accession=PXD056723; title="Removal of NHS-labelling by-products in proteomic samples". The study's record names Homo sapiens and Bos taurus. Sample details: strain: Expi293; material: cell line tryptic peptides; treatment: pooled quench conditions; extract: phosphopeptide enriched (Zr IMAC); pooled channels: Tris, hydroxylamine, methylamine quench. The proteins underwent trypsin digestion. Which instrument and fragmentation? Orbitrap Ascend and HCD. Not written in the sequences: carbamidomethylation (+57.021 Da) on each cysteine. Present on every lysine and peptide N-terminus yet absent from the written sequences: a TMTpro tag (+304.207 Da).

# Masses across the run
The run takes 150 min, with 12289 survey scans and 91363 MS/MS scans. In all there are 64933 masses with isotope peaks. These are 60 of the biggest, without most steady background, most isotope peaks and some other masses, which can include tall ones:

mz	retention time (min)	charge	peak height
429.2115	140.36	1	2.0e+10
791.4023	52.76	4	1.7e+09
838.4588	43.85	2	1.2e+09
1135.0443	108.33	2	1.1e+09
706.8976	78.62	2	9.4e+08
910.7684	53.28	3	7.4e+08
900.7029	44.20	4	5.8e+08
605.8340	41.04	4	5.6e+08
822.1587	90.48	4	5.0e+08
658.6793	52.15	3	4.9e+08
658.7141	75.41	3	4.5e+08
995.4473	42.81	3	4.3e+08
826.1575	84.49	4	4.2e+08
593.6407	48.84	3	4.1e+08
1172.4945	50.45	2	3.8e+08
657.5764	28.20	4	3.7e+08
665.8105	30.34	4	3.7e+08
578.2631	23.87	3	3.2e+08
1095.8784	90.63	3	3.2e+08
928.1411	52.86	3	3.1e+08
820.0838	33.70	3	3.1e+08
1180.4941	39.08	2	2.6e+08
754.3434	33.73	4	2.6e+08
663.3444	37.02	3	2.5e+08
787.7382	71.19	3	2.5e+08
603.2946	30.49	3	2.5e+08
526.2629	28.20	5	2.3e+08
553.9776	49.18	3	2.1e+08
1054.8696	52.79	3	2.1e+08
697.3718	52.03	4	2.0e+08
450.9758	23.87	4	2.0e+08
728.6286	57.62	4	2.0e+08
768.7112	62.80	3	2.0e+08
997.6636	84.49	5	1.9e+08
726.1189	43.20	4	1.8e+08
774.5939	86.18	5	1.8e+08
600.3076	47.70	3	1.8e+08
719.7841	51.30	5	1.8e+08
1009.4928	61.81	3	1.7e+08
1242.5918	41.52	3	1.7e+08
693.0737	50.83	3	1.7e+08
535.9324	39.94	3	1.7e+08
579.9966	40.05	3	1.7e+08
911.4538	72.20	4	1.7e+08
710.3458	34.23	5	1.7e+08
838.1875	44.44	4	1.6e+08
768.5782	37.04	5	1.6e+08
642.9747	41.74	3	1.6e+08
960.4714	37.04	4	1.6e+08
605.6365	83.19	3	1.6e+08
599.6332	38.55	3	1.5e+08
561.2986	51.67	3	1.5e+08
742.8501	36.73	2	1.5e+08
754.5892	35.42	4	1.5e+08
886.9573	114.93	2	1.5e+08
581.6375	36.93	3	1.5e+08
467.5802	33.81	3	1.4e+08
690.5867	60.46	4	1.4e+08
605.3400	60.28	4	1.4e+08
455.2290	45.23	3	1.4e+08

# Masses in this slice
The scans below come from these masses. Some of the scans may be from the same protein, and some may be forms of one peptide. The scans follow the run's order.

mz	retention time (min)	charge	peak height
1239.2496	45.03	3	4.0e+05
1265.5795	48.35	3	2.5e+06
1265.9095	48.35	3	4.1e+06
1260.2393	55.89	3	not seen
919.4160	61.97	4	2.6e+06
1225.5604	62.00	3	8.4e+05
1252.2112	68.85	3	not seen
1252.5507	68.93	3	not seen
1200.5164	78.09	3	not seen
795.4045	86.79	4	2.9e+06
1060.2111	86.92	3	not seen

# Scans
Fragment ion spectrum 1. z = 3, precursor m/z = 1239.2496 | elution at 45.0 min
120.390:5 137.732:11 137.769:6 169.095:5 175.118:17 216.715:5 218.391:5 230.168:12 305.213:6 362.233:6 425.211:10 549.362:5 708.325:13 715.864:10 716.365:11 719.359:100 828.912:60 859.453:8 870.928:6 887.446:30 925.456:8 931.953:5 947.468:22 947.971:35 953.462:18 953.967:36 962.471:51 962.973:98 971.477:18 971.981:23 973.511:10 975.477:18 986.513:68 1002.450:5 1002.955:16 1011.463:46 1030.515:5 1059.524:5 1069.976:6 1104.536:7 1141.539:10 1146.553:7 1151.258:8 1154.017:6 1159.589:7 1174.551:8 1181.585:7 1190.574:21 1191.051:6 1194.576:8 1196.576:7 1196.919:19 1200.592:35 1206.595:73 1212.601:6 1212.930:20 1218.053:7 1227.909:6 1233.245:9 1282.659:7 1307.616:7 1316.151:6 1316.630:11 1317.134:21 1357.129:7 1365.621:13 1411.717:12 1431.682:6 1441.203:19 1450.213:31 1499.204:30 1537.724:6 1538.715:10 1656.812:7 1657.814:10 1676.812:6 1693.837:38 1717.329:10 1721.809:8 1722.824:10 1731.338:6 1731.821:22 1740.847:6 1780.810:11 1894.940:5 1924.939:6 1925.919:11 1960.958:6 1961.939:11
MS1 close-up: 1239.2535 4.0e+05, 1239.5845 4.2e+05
Interpreted peaks:
  175.118 y1 +R
  1059.524 y10
  715.864 y13²⁺ +RQS
  1656.812 y15 +PE
  828.912 y15²⁺
  1011.463 y18²⁺ +PST[Phospho]
  362.233 b1 +G
  719.359 b5
  887.446 b7 +PA
  986.513 b8 +V
  1282.659 b11 +PAQ
  1693.837 b15
  962.471 y18-H3PO4²⁺
  1002.450 y18-H2O²⁺
  1002.955 y18-NH3²⁺
  1676.812 b15-NH3
  1960.958 b18-H3PO4
  859.453 a7
  1233.245 precursor-NH3³⁺
  425.211 internal-PAQQ
  305.213 whole tag
  716.365 y13²⁺ isotope
  962.973 y18-H3PO4²⁺ isotope
  1657.814 y15 isotope
Candidate sequences:
1) GGQGDPAVPAQQPADPST[Phospho]PERQSSPSGSEQLVR with an M+1 precursor (prob. 65%)
2) GGQGDPAVPAQQPADPS[Phospho]TPERQSSPSGSEQLVR with an M+1 precursor (prob. 15%)
3) GGQGDPAVPAQQ[Deamidated]PADPS[Phospho]TPERQSSPSGSEQLVR (prob. 5%)
Source protein: Zinc finger protein 185 (ZNF185, O15231)

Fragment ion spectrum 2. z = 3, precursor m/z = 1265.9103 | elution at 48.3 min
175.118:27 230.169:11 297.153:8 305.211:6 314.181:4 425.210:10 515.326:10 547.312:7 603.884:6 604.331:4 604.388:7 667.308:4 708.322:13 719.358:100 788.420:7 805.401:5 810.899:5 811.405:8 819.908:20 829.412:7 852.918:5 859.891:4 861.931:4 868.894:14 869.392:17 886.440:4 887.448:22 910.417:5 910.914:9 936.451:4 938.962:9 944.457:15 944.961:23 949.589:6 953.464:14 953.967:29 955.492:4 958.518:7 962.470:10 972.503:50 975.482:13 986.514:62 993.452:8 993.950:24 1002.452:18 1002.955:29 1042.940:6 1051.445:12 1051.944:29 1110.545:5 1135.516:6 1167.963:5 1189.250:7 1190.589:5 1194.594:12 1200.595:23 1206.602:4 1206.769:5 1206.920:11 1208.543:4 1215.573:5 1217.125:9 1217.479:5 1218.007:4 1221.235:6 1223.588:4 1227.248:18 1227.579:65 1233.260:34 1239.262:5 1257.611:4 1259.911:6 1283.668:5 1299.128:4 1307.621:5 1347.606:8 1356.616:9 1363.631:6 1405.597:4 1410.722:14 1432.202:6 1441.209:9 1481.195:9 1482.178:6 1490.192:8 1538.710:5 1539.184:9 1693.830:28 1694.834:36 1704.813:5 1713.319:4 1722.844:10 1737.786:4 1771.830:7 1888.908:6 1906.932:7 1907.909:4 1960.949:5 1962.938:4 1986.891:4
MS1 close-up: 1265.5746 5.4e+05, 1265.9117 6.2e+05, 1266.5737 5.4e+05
Interpreted peaks:
  175.118 y1 +R
  515.326 y4 +QLV
  788.420 y7 +GSE
  972.503 y9 +PS
  868.894 y15²⁺
  1051.445 y18²⁺ +PST[Phospho]
  547.312 b3 +GGQ
  604.331 b4 +G
  719.358 b5 +D
  887.448 b7 +PA
  986.514 b8 +V
  1410.722 b12
  1693.830 b15 +PAD
  819.908 y15-H3PO4²⁺
  859.891 y15-H2O²⁺
  910.417 y16-H3PO4²⁺
  1002.452 y18-H3PO4²⁺
  1960.949 b18-H3PO4
  958.518 a8
  297.153 internal-PAQ
  425.210 internal-PAQQ
  305.211 whole tag
  869.392 y15²⁺ isotope
  910.914 y16-H3PO4²⁺ isotope
  1002.955 y18-H3PO4²⁺ isotope
  1051.944 y18²⁺ isotope
  1694.834 b15 isotope
Candidate sequences:
1) GGQGDPAVPAQQPADPST[Phospho]PERQSS[Phospho]PSGSEQLVR with an M+1 precursor (prob. 75%)
2) GGQGDPAVPAQQPADPST[Phospho]PERQS[Phospho]SPSGSEQLVR with an M+1 precursor (prob. 10%)
Localization is not certain.
Source protein: Zinc finger protein 185 (ZNF185, O15231)

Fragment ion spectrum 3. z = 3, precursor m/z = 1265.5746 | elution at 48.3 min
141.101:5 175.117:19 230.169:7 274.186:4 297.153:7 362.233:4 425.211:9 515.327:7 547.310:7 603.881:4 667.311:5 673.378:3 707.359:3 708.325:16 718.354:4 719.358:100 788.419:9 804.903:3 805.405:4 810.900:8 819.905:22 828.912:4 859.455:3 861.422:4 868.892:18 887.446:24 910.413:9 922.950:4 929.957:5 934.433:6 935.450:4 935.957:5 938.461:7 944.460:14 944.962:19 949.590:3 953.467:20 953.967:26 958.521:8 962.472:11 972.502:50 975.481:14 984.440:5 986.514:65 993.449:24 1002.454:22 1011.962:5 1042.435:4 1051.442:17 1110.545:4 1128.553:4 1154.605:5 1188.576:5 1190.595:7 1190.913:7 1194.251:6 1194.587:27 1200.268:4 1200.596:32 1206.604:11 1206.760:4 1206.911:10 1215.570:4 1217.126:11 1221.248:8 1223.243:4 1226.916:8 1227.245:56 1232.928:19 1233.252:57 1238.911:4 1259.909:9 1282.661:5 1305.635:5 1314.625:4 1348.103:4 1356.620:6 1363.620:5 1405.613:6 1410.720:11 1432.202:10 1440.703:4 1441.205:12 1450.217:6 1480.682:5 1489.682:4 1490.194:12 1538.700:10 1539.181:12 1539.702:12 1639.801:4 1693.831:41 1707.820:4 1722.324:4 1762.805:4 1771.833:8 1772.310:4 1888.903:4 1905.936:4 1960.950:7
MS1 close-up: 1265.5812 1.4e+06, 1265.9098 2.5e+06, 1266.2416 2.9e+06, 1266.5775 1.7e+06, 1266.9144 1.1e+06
Interpreted peaks:
  175.117 y1 +R
  274.186 y2 +V
  515.327 y4 +QL
  788.419 y7 +GSE
  972.502 y9 +PS
  868.892 y15²⁺
  1051.442 y18²⁺ +PST[Phospho]
  362.233 b1 +G
  547.310 b3 +GQ
  719.358 b5 +GD
  887.446 b7 +PA
  986.514 b8 +V
  1154.605 b10 +PA
  1282.661 b11 +Q
  1410.720 b12 +Q
  1693.831 b15 +PAD
  1128.553 y11-H3PO4
  819.905 y15-H3PO4²⁺
  910.413 y16-H3PO4²⁺
  1002.454 y18-H3PO4²⁺
  1042.435 y18-H2O²⁺
  1489.682 y28-H3PO4²⁺
  1960.950 b18-H3PO4
  859.455 a7
  958.521 a8
  297.153 internal-PAQ
  425.211 internal-PAQQ
  1490.194 y28-H3PO4²⁺ isotope
Candidate sequences:
1) GGQGDPAVPAQQPADPST[Phospho]PERQSS[Phospho]PSGSEQLVR (prob. 90%)
2) GGQGDPAVPAQQPADPST[Phospho]PERQS[Phospho]SPSGSEQLVR (prob. 5%)
Localization is not certain.
Source protein: Zinc finger protein 185 (ZNF185, O15231)

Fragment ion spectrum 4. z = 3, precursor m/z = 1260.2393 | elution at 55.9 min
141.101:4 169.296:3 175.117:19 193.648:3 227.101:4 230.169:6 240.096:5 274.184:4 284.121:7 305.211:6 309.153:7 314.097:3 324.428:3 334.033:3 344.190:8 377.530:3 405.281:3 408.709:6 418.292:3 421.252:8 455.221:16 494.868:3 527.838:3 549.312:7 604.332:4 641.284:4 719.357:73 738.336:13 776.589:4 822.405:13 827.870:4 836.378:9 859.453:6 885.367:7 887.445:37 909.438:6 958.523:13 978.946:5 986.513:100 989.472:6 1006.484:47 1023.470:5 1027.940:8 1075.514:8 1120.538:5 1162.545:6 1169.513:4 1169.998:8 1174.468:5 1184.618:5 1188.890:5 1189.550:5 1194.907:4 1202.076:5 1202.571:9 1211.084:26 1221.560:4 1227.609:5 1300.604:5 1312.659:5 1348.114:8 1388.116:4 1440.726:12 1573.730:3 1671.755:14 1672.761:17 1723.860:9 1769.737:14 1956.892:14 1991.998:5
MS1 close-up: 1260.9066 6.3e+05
Interpreted peaks:
  175.117 y1 +R
  274.184 y2 +V
  421.252 y3 +F
  549.312 y4 +Q
  822.405 y7 +GSE
  909.438 y8 +S
  455.221 y8²⁺
  1006.484 y9 +P
  1769.737 y15
  885.367 y15²⁺
  1027.940 y18²⁺ +PST
  604.332 b4
  719.357 b5 +D
  887.445 b7 +PA
  986.513 b8 +V
  1184.618 b10 +PT
  1312.659 b11 +Q
  1440.726 b12 +Q
  1723.860 b15 +PAD
  989.472 y9-NH3
  1075.514 y10-H3PO4
  1189.550 y11-H3PO4
  1671.755 y15-H3PO4
  836.378 y15-H3PO4²⁺
  1956.892 y18-H3PO4
  978.946 y18-H3PO4²⁺
  859.453 a7
  958.523 a8
  227.101 internal-PE
  284.121 internal-DPA
  305.211 whole tag
  1672.761 y15-H3PO4 isotope
Candidate sequences:
1) GGQGDPAVPTQQPADPSTPEQQNS[Phospho]PSGSEQFVR with an M+1 precursor (prob. 99%)
Source protein: Zinc finger protein 185 (ZNF185, O15231)

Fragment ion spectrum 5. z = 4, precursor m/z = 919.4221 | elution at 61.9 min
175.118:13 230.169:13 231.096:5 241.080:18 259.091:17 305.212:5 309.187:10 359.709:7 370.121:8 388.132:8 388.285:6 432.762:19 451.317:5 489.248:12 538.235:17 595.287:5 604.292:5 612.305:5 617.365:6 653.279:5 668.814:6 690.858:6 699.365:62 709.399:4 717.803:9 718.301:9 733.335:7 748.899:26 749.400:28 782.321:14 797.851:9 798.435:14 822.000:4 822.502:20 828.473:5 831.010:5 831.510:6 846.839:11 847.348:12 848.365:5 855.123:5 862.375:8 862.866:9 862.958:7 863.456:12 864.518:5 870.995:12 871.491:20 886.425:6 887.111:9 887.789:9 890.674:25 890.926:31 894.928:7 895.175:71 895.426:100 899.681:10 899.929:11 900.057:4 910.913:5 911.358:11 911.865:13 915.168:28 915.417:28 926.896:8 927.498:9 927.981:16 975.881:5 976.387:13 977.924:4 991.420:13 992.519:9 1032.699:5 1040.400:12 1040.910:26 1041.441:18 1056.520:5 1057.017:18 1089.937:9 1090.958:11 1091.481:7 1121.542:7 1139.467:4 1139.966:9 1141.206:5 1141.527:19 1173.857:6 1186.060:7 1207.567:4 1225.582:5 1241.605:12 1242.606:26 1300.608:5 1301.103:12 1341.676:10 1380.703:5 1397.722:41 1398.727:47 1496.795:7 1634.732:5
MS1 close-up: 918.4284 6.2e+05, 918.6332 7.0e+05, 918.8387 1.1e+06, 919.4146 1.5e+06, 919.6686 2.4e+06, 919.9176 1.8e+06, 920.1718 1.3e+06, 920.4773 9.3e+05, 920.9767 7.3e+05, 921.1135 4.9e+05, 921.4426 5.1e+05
Interpreted peaks:
  175.118 y1 +R
  864.518 y4 +EQK
  432.762 y4²⁺
  1397.722 y9
  699.365 y9²⁺
  1496.795 y10 +V
  748.899 y10²⁺
  798.435 y11²⁺ +V
  862.958 y12²⁺ +E
  1056.520 y15²⁺ +EEE
  1300.608 y19²⁺
  538.235 b7²⁺
  653.279 b9²⁺ +TE
  717.803 b10²⁺ +E
  782.321 b11²⁺ +E
  846.839 b12²⁺ +E
  911.358 b13²⁺ +E
  975.881 b14²⁺ +E
  1040.400 b15²⁺ +E
  1089.937 b16²⁺ +V
  1139.467 b17²⁺ +V
  1380.703 y9-NH3
  690.858 y9-NH3²⁺
  617.365 b3-H3PO4
  309.187 b3-H3PO4²⁺
  359.709 b4-H3PO4²⁺
  489.248 b7-H3PO4²⁺
  1207.567 b9-H3PO4
  604.292 b9-H3PO4²⁺
  668.814 b10-H3PO4²⁺
  733.335 b11-H3PO4²⁺
  797.851 b12-H3PO4²⁺
  862.375 b13-H3PO4²⁺
  926.896 b14-H3PO4²⁺
  991.420 b15-H3PO4²⁺
  894.928 precursor-H3PO4⁴⁺
  915.168 precursor-NH3⁴⁺
  370.121 internal-EEE-H2O
  388.132 internal-EEE
  305.212 whole tag
  718.301 b10²⁺ isotope
  749.400 y10²⁺ isotope
  847.348 b12²⁺ isotope
  863.456 y12²⁺ isotope
  911.865 b13²⁺ isotope
  915.417 precursor-NH3⁴⁺ isotope
  1040.910 b15²⁺ isotope
  1139.966 b17²⁺ isotope
  1301.103 y19²⁺ isotope
  1398.727 y9 isotope
Candidate sequences:
1) RSS[Phospho]TSGDTEEEEEEEVVPFSSDEQKR (prob. 60%)
2) RS[Phospho]STSGDTEEEEEEEVVPFSSDEQKR (prob. 35%)
Localization is not certain.
Source protein: Zinc finger protein 185 (ZNF185, O15231)

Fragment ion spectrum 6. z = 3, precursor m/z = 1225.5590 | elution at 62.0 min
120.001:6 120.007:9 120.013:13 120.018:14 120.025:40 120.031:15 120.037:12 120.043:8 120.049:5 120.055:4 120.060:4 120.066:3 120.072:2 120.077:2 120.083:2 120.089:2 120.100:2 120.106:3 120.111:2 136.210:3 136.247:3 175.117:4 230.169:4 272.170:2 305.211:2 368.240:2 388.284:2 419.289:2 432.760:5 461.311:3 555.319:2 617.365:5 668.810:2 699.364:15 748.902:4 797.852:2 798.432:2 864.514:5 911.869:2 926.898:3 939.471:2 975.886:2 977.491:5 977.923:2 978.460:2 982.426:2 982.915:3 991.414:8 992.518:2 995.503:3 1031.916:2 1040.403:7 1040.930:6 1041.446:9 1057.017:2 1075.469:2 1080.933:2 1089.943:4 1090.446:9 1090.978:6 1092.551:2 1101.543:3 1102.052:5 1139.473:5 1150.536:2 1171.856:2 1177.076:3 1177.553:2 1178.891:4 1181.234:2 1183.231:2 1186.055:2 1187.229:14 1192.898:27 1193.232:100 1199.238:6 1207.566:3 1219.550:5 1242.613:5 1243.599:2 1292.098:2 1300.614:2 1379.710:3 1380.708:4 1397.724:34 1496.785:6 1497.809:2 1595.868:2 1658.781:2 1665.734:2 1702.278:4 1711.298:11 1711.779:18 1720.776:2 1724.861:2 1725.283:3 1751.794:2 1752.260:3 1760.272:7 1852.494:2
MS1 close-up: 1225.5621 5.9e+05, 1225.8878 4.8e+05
Interpreted peaks:
  175.117 y1 +R
  368.240 y3²⁺ +QK
  864.514 y4 +E
  432.760 y4²⁺
  1397.724 y9
  699.364 y9²⁺
  1496.785 y10 +V
  748.902 y10²⁺
  1595.868 y11 +V
  798.432 y11²⁺
  461.311 b1 +R
  1075.469 b7
  975.886 b14²⁺
  1040.403 b15²⁺ +E
  1089.943 b16²⁺ +V
  1139.473 b17²⁺ +V
  1379.710 y9-H2O
  1380.708 y9-NH3
  1292.098 y19-NH3²⁺
  617.365 b3-H3PO4
  977.491 b7-H3PO4
  1207.566 b9-H3PO4
  668.810 b10-H3PO4²⁺
  797.852 b12-H3PO4²⁺
  926.898 b14-H3PO4²⁺
  991.414 b15-H3PO4²⁺
  1080.933 b16-H2O²⁺
  1192.898 precursor-H3PO4³⁺
  1219.550 precursor-H2O³⁺
  120.077 Imm-F
  305.211 whole tag
  1090.446 b16²⁺ isotope
  1193.232 precursor-H3PO4³⁺ isotope
Candidate sequences:
1) RSS[Phospho]TSGDTEEEEEEEVVPFSSDEQKR (prob. 45%)
2) RS[Phospho]STSGDTEEEEEEEVVPFSSDEQKR (prob. 35%)
3) RSSTS[Phospho]GDTEEEEEEEVVPFSSDEQKR (prob. 10%)
4) RSST[Phospho]SGDTEEEEEEEVVPFSSDEQKR (prob. 5%)
Localization is not certain.
Source protein: Zinc finger protein 185 (ZNF185, O15231)

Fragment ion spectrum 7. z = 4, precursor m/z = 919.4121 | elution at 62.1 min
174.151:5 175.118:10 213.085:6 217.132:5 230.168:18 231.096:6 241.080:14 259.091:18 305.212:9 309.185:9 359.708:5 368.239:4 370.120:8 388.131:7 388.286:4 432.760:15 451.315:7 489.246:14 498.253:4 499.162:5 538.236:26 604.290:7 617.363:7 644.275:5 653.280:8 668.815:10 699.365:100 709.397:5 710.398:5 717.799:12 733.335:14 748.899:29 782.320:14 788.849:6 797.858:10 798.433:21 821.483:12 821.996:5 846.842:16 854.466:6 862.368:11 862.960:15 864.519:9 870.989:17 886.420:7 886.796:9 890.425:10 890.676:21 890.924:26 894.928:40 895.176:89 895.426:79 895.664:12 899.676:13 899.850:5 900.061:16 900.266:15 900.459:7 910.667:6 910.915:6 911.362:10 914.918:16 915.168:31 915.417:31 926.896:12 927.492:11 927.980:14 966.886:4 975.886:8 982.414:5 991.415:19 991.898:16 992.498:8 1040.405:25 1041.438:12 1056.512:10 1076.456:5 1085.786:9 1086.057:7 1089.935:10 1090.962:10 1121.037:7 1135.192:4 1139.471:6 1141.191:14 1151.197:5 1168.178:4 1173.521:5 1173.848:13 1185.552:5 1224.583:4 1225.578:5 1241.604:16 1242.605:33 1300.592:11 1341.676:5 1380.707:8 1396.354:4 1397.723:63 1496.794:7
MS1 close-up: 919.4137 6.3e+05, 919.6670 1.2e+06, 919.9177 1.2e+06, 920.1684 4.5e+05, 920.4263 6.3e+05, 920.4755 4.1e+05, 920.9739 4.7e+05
Interpreted peaks:
  175.118 y1 +R
  368.239 y3²⁺ +QK
  864.519 y4 +E
  432.760 y4²⁺
  1397.723 y9
  699.365 y9²⁺
  1496.794 y10 +V
  748.899 y10²⁺
  798.433 y11²⁺ +V
  862.960 y12²⁺ +E
  1056.512 y15²⁺ +EEE
  1121.037 y16²⁺ +E
  1185.552 y17²⁺ +E
  1300.592 y19²⁺ +TE
  538.236 b7²⁺
  653.280 b9²⁺ +TE
  717.799 b10²⁺ +E
  782.320 b11²⁺ +E
  846.842 b12²⁺ +E
  911.362 b13²⁺ +E
  975.886 b14²⁺ +E
  1040.405 b15²⁺ +E
  1089.935 b16²⁺ +V
  1139.471 b17²⁺ +V
  1380.707 y9-NH3
  617.363 b3-H3PO4
  309.185 b3-H3PO4²⁺
  359.708 b4-H3PO4²⁺
  489.246 b7-H3PO4²⁺
  604.290 b9-H3PO4²⁺
  644.275 b9-H2O²⁺
  668.815 b10-H3PO4²⁺
  733.335 b11-H3PO4²⁺
  797.858 b12-H3PO4²⁺
  862.368 b13-H3PO4²⁺
  926.896 b14-H3PO4²⁺
  966.886 b14-H2O²⁺
  991.415 b15-H3PO4²⁺
  894.928 precursor-H3PO4⁴⁺
  914.918 precursor-H2O⁴⁺
  915.168 precursor-NH3⁴⁺
  213.085 internal-TE-H2O
  231.096 internal-TE
  241.080 internal-EE-H2O
  259.091 internal-EE
  370.120 internal-EEE-H2O
  388.131 internal-EEE
  305.212 whole tag
  895.176 precursor-H3PO4⁴⁺ isotope
  895.426 precursor-H3PO4⁴⁺ 2nd isotope
  915.417 precursor-NH3⁴⁺ isotope
Candidate sequences:
1) RSS[Phospho]TSGDTEEEEEEEVVPFSSDEQKR (prob. 60%)
2) RS[Phospho]STSGDTEEEEEEEVVPFSSDEQKR (prob. 35%)
Localization is not certain.
Source protein: Zinc finger protein 185 (ZNF185, O15231)

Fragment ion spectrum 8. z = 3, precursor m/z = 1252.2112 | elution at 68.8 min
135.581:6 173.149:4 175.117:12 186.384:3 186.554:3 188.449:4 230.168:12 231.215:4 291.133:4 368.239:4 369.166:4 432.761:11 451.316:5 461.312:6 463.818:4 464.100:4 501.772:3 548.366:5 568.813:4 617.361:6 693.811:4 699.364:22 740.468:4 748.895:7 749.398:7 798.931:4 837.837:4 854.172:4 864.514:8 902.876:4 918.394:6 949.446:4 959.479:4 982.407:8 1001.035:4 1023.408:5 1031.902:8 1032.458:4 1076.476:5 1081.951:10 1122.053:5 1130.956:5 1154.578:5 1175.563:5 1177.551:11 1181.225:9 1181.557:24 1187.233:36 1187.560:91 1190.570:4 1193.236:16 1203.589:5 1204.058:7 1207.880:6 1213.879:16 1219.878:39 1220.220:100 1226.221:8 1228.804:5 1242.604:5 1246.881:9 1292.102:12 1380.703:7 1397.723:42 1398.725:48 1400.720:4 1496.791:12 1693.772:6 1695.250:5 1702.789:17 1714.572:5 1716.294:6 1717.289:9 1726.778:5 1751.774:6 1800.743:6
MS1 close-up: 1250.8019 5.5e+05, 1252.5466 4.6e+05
Interpreted peaks:
  175.117 y1 +R
  368.239 y3²⁺ +QK
  864.514 y4 +E
  432.761 y4²⁺
  1397.723 y9
  699.364 y9²⁺
  1496.791 y10 +V
  748.895 y10²⁺
  461.312 b1 +R
  1380.703 y9-NH3
  617.361 b3-H3PO4
  837.837 b12-H3PO4²⁺
  749.398 y10²⁺ isotope
  1398.725 y9 isotope
Candidate sequences:
1) RSS[Phospho]TS[Phospho]GDTEEEEEEEVVPFSSDEQKR (prob. 25%)
2) RS[Phospho]STS[Phospho]GDTEEEEEEEVVPFSSDEQKR (prob. 15%)
3) RSS[Phospho]TSGDT[Phospho]EEEEEEEVVPFSSDEQKR (prob. 10%)
4) RSS[Phospho]T[Phospho]SGDTEEEEEEEVVPFSSDEQKR (prob. 10%)
Localization is not certain.
Source protein: Zinc finger protein 185 (ZNF185, O15231), if the peptide is right

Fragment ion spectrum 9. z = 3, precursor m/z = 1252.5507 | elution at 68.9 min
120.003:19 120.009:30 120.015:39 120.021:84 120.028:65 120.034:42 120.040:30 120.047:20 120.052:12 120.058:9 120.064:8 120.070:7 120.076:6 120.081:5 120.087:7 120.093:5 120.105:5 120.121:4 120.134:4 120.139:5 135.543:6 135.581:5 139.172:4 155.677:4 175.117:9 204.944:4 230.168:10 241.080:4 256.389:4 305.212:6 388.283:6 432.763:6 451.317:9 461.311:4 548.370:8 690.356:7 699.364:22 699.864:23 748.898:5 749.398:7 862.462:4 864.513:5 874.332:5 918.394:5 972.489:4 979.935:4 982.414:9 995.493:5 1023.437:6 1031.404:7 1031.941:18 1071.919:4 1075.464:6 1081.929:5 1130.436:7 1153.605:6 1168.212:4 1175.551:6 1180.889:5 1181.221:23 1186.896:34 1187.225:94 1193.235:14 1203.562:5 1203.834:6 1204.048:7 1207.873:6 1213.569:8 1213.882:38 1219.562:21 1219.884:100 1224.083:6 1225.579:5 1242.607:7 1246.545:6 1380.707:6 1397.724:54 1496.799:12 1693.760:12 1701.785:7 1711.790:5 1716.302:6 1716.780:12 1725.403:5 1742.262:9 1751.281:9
Interpreted peaks:
  175.117 y1 +R
  864.513 y4 +EQK
  432.763 y4²⁺
  1153.605 y7 +SSD
  1397.724 y9 +PF
  699.364 y9²⁺
  1496.799 y10 +V
  748.898 y10²⁺
  461.311 b1 +R
  1075.464 b7
  1380.707 y9-NH3
  690.356 y9-H2O²⁺
  862.462 b6-H3PO4
  1031.404 b15-H3PO4²⁺
  1219.562 precursor-H3PO4³⁺
  1246.545 precursor-NH3³⁺
  120.081 Imm-F
  305.212 whole tag
  699.864 y9²⁺ isotope
  749.398 y10²⁺ isotope
Candidate sequences:
1) RS[Phospho]STSGDT[Phospho]EEEEEEEVVPFSSDEQKR with an M+1 precursor (prob. 35%)
2) RSS[Phospho]TSGDT[Phospho]EEEEEEEVVPFSSDEQKR with an M+1 precursor (prob. 25%)
3) RSSTS[Phospho]GDT[Phospho]EEEEEEEVVPFSSDEQKR with an M+1 precursor (prob. 15%)
4) RSST[Phospho]SGDT[Phospho]EEEEEEEVVPFSSDEQKR with an M+1 precursor (prob. 10%)
Localization is not certain.
Source protein: Zinc finger protein 185 (ZNF185, O15231)

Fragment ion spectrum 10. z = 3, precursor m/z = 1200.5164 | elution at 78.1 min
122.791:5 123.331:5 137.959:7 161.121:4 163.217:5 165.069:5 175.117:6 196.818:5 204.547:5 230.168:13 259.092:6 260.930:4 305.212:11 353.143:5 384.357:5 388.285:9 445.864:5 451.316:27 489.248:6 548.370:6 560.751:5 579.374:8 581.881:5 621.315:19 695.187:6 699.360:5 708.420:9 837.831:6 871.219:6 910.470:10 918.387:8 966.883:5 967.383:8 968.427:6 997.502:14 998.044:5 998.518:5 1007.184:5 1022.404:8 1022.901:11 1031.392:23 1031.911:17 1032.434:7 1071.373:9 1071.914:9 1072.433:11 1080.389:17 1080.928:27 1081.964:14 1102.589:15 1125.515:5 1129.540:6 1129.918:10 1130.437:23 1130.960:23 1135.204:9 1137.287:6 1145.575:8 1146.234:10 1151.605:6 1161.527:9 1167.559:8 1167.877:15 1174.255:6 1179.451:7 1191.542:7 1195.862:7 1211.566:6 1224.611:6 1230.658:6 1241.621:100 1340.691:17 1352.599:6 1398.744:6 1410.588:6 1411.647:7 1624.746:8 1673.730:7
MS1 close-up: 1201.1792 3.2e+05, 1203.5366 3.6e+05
Interpreted peaks:
  451.316 y1 +K
  579.374 y2 +Q
  708.420 y3 +E
  910.470 y5 +SD
  997.502 y6 +S
  1241.621 y8 +PF
  621.315 y8²⁺
  1340.691 y9 +V
  1080.389 b15²⁺
  1129.918 b16²⁺ +V
  1179.451 b17²⁺ +V
  489.248 b7-H3PO4²⁺
  837.831 b12-H3PO4²⁺
  966.883 b14-H3PO4²⁺
  1031.392 b15-H3PO4²⁺
  1071.373 b15-H2O²⁺
  1080.928 b16-H3PO4²⁺
  259.092 internal-EE
  305.212 whole tag
  967.383 b14-H3PO4²⁺ isotope
Candidate sequences:
1) RSSTS[Phospho]GDT[Phospho]EEEEEEEVVPFSSDEQK with an M+1 precursor (prob. 30%)
2) RS[Phospho]STSGDT[Phospho]EEEEEEEVVPFSSDEQK with an M+1 precursor (prob. 20%)
3) RSS[Phospho]TSGDT[Phospho]EEEEEEEVVPFSSDEQK with an M+1 precursor (prob. 20%)
4) RSST[Phospho]SGDT[Phospho]EEEEEEEVVPFSSDEQK with an M+1 precursor (prob. 10%)
Localization is not certain.
Source protein: Zinc finger protein 185 (ZNF185, O15231), if the peptide is right

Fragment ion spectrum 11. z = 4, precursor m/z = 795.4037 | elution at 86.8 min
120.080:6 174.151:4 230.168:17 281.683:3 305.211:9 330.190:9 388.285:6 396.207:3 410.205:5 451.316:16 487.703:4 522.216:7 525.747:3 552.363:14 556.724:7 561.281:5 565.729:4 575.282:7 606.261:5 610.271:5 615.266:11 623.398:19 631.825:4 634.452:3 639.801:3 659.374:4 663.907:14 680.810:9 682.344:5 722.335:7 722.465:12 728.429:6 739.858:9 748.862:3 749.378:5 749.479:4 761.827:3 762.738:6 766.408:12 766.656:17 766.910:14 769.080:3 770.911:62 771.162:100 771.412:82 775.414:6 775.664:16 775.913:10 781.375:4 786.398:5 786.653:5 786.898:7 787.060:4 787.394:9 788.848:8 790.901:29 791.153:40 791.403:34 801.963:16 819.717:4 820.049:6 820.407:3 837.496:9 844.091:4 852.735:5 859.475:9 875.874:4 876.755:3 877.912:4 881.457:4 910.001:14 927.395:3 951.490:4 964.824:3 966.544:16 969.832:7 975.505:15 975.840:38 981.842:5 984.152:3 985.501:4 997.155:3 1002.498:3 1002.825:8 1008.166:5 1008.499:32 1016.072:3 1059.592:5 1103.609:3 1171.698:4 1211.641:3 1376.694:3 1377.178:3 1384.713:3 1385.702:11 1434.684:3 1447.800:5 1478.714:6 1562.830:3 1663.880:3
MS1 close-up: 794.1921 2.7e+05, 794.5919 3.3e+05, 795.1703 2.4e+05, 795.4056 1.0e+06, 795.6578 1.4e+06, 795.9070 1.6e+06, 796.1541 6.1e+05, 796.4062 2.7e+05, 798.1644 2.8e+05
Interpreted peaks:
  451.316 y1 +K
  552.363 y2 +T
  623.398 y3 +A
  722.465 y4 +V
  837.496 y5 +D
  663.907 y7²⁺ +GK
  728.429 y8²⁺ +E
  801.963 y9²⁺ +F
  859.475 y10²⁺ +D
  910.001 y11²⁺ +T
  966.544 y12²⁺ +L
  1016.072 y13²⁺ +V
  1059.592 y14²⁺ +S
  1211.641 y17²⁺ +CGS
  487.703 b5²⁺
  680.810 b9²⁺
  788.848 b11²⁺ +TD
  781.375 b15³⁺
  819.717 b16³⁺ +D
  852.735 b17³⁺ +V
  659.374 b3-H3PO4
  330.190 b3-H3PO4²⁺
  410.205 b4-H3PO4²⁺
  522.216 b6-H2O²⁺
  525.747 b7-H3PO4²⁺
  565.729 b7-H2O²⁺
  575.282 b8-H3PO4²⁺
  615.266 b8-H2O²⁺
  631.825 b9-H3PO4²⁺
  682.344 b10-H3PO4²⁺
  722.335 b10-H2O²⁺
  1478.714 b11-H3PO4
  739.858 b11-H3PO4²⁺
  877.912 b13-H3PO4²⁺
  770.911 precursor-H3PO4⁴⁺
  790.901 precursor-H2O⁴⁺
  791.153 precursor-NH3⁴⁺
  120.080 Imm-F
  305.211 whole tag
  771.162 precursor-H3PO4⁴⁺ isotope
  771.412 precursor-H3PO4⁴⁺ 2nd isotope
  791.403 precursor-NH3⁴⁺ isotope
  820.049 b16³⁺ isotope
Candidate sequences:
1) RES[Phospho]CGSSVLTDFEGKDVATK (prob. 99%)
Source protein: Zinc finger protein 185 (ZNF185, O15231)

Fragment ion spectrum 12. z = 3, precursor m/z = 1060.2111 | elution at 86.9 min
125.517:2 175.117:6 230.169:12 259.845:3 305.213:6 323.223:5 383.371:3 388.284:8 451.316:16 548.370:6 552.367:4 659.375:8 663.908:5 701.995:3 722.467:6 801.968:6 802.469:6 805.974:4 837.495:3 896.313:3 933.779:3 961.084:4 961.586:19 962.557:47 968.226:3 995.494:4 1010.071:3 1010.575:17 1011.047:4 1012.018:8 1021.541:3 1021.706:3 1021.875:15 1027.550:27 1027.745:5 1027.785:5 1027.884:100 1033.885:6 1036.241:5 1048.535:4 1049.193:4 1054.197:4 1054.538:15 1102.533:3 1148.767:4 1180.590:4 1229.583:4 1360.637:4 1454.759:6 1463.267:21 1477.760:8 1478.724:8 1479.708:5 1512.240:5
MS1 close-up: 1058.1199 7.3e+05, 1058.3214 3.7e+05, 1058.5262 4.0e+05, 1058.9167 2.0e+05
Interpreted peaks:
  451.316 y1 +K
  552.367 y2 +T
  722.467 y4 +VA
  837.495 y5 +D
  663.908 y7²⁺ +GK
  801.968 y9²⁺ +FE
  1360.637 b9
  659.375 b3-H3PO4
  1478.724 b11-H3PO4
  1027.550 precursor-H3PO4³⁺
  1054.197 precursor-H2O³⁺
  1054.538 precursor-NH3³⁺
  305.213 whole tag
  802.469 y9²⁺ isotope
Candidate sequences:
1) RES[Phospho]CGSSVLTDFEGKDVATK (prob. 35%)
2) RESCGSS[Phospho]VLTDFEGKDVATK (prob. 25%)
3) RESCGS[Phospho]SVLTDFEGKDVATK (prob. 25%)
Localization is not certain.
Source protein: Zinc finger protein 185 (ZNF185, O15231)

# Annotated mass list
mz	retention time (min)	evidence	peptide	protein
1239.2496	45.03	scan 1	GGQGDPAVPAQQPADPST[Phospho]PERQSSPSGSEQLVR with an M+1 precursor (modification uncertain)	ZNF185
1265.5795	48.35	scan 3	GGQGDPAVPAQQPADPST[Phospho]PERQSS[Phospho]PSGSEQLVR (site uncertain)	ZNF185
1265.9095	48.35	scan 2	GGQGDPAVPAQQPADPST[Phospho]PERQSS[Phospho]PSGSEQLVR with an M+1 precursor (site uncertain)	ZNF185
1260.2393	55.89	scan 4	GGQGDPAVPTQQPADPSTPEQQNS[Phospho]PSGSEQFVR with an M+1 precursor	ZNF185
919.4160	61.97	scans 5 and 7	RSS[Phospho]TSGDTEEEEEEEVVPFSSDEQKR (site uncertain)	ZNF185
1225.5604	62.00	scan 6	RSS[Phospho]TSGDTEEEEEEEVVPFSSDEQKR (site uncertain)	ZNF185
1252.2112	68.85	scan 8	RSS[Phospho]TS[Phospho]GDTEEEEEEEVVPFSSDEQKR (only a guess)	ZNF185, if the peptide is right
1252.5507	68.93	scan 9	RS[Phospho]STSGDT[Phospho]EEEEEEEVVPFSSDEQKR with an M+1 precursor (site uncertain)	ZNF185
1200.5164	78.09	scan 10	RSSTS[Phospho]GDT[Phospho]EEEEEEEVVPFSSDEQK with an M+1 precursor (only a guess)	ZNF185, if the peptide is right
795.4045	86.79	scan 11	RES[Phospho]CGSSVLTDFEGKDVATK	ZNF185
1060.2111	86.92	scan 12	RES[Phospho]CGSSVLTDFEGKDVATK (site uncertain)	ZNF185

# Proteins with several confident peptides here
- Scans 1, 2, 3, 4, 5, 6, 7, 9, 11 and 12: 4 peptides of Zinc finger protein 185 (ZNF185, O15231). These scans cover residues 151-176, 430-482 and 496-528 of its 689 residues. Scans 8 and 10 may belong here too.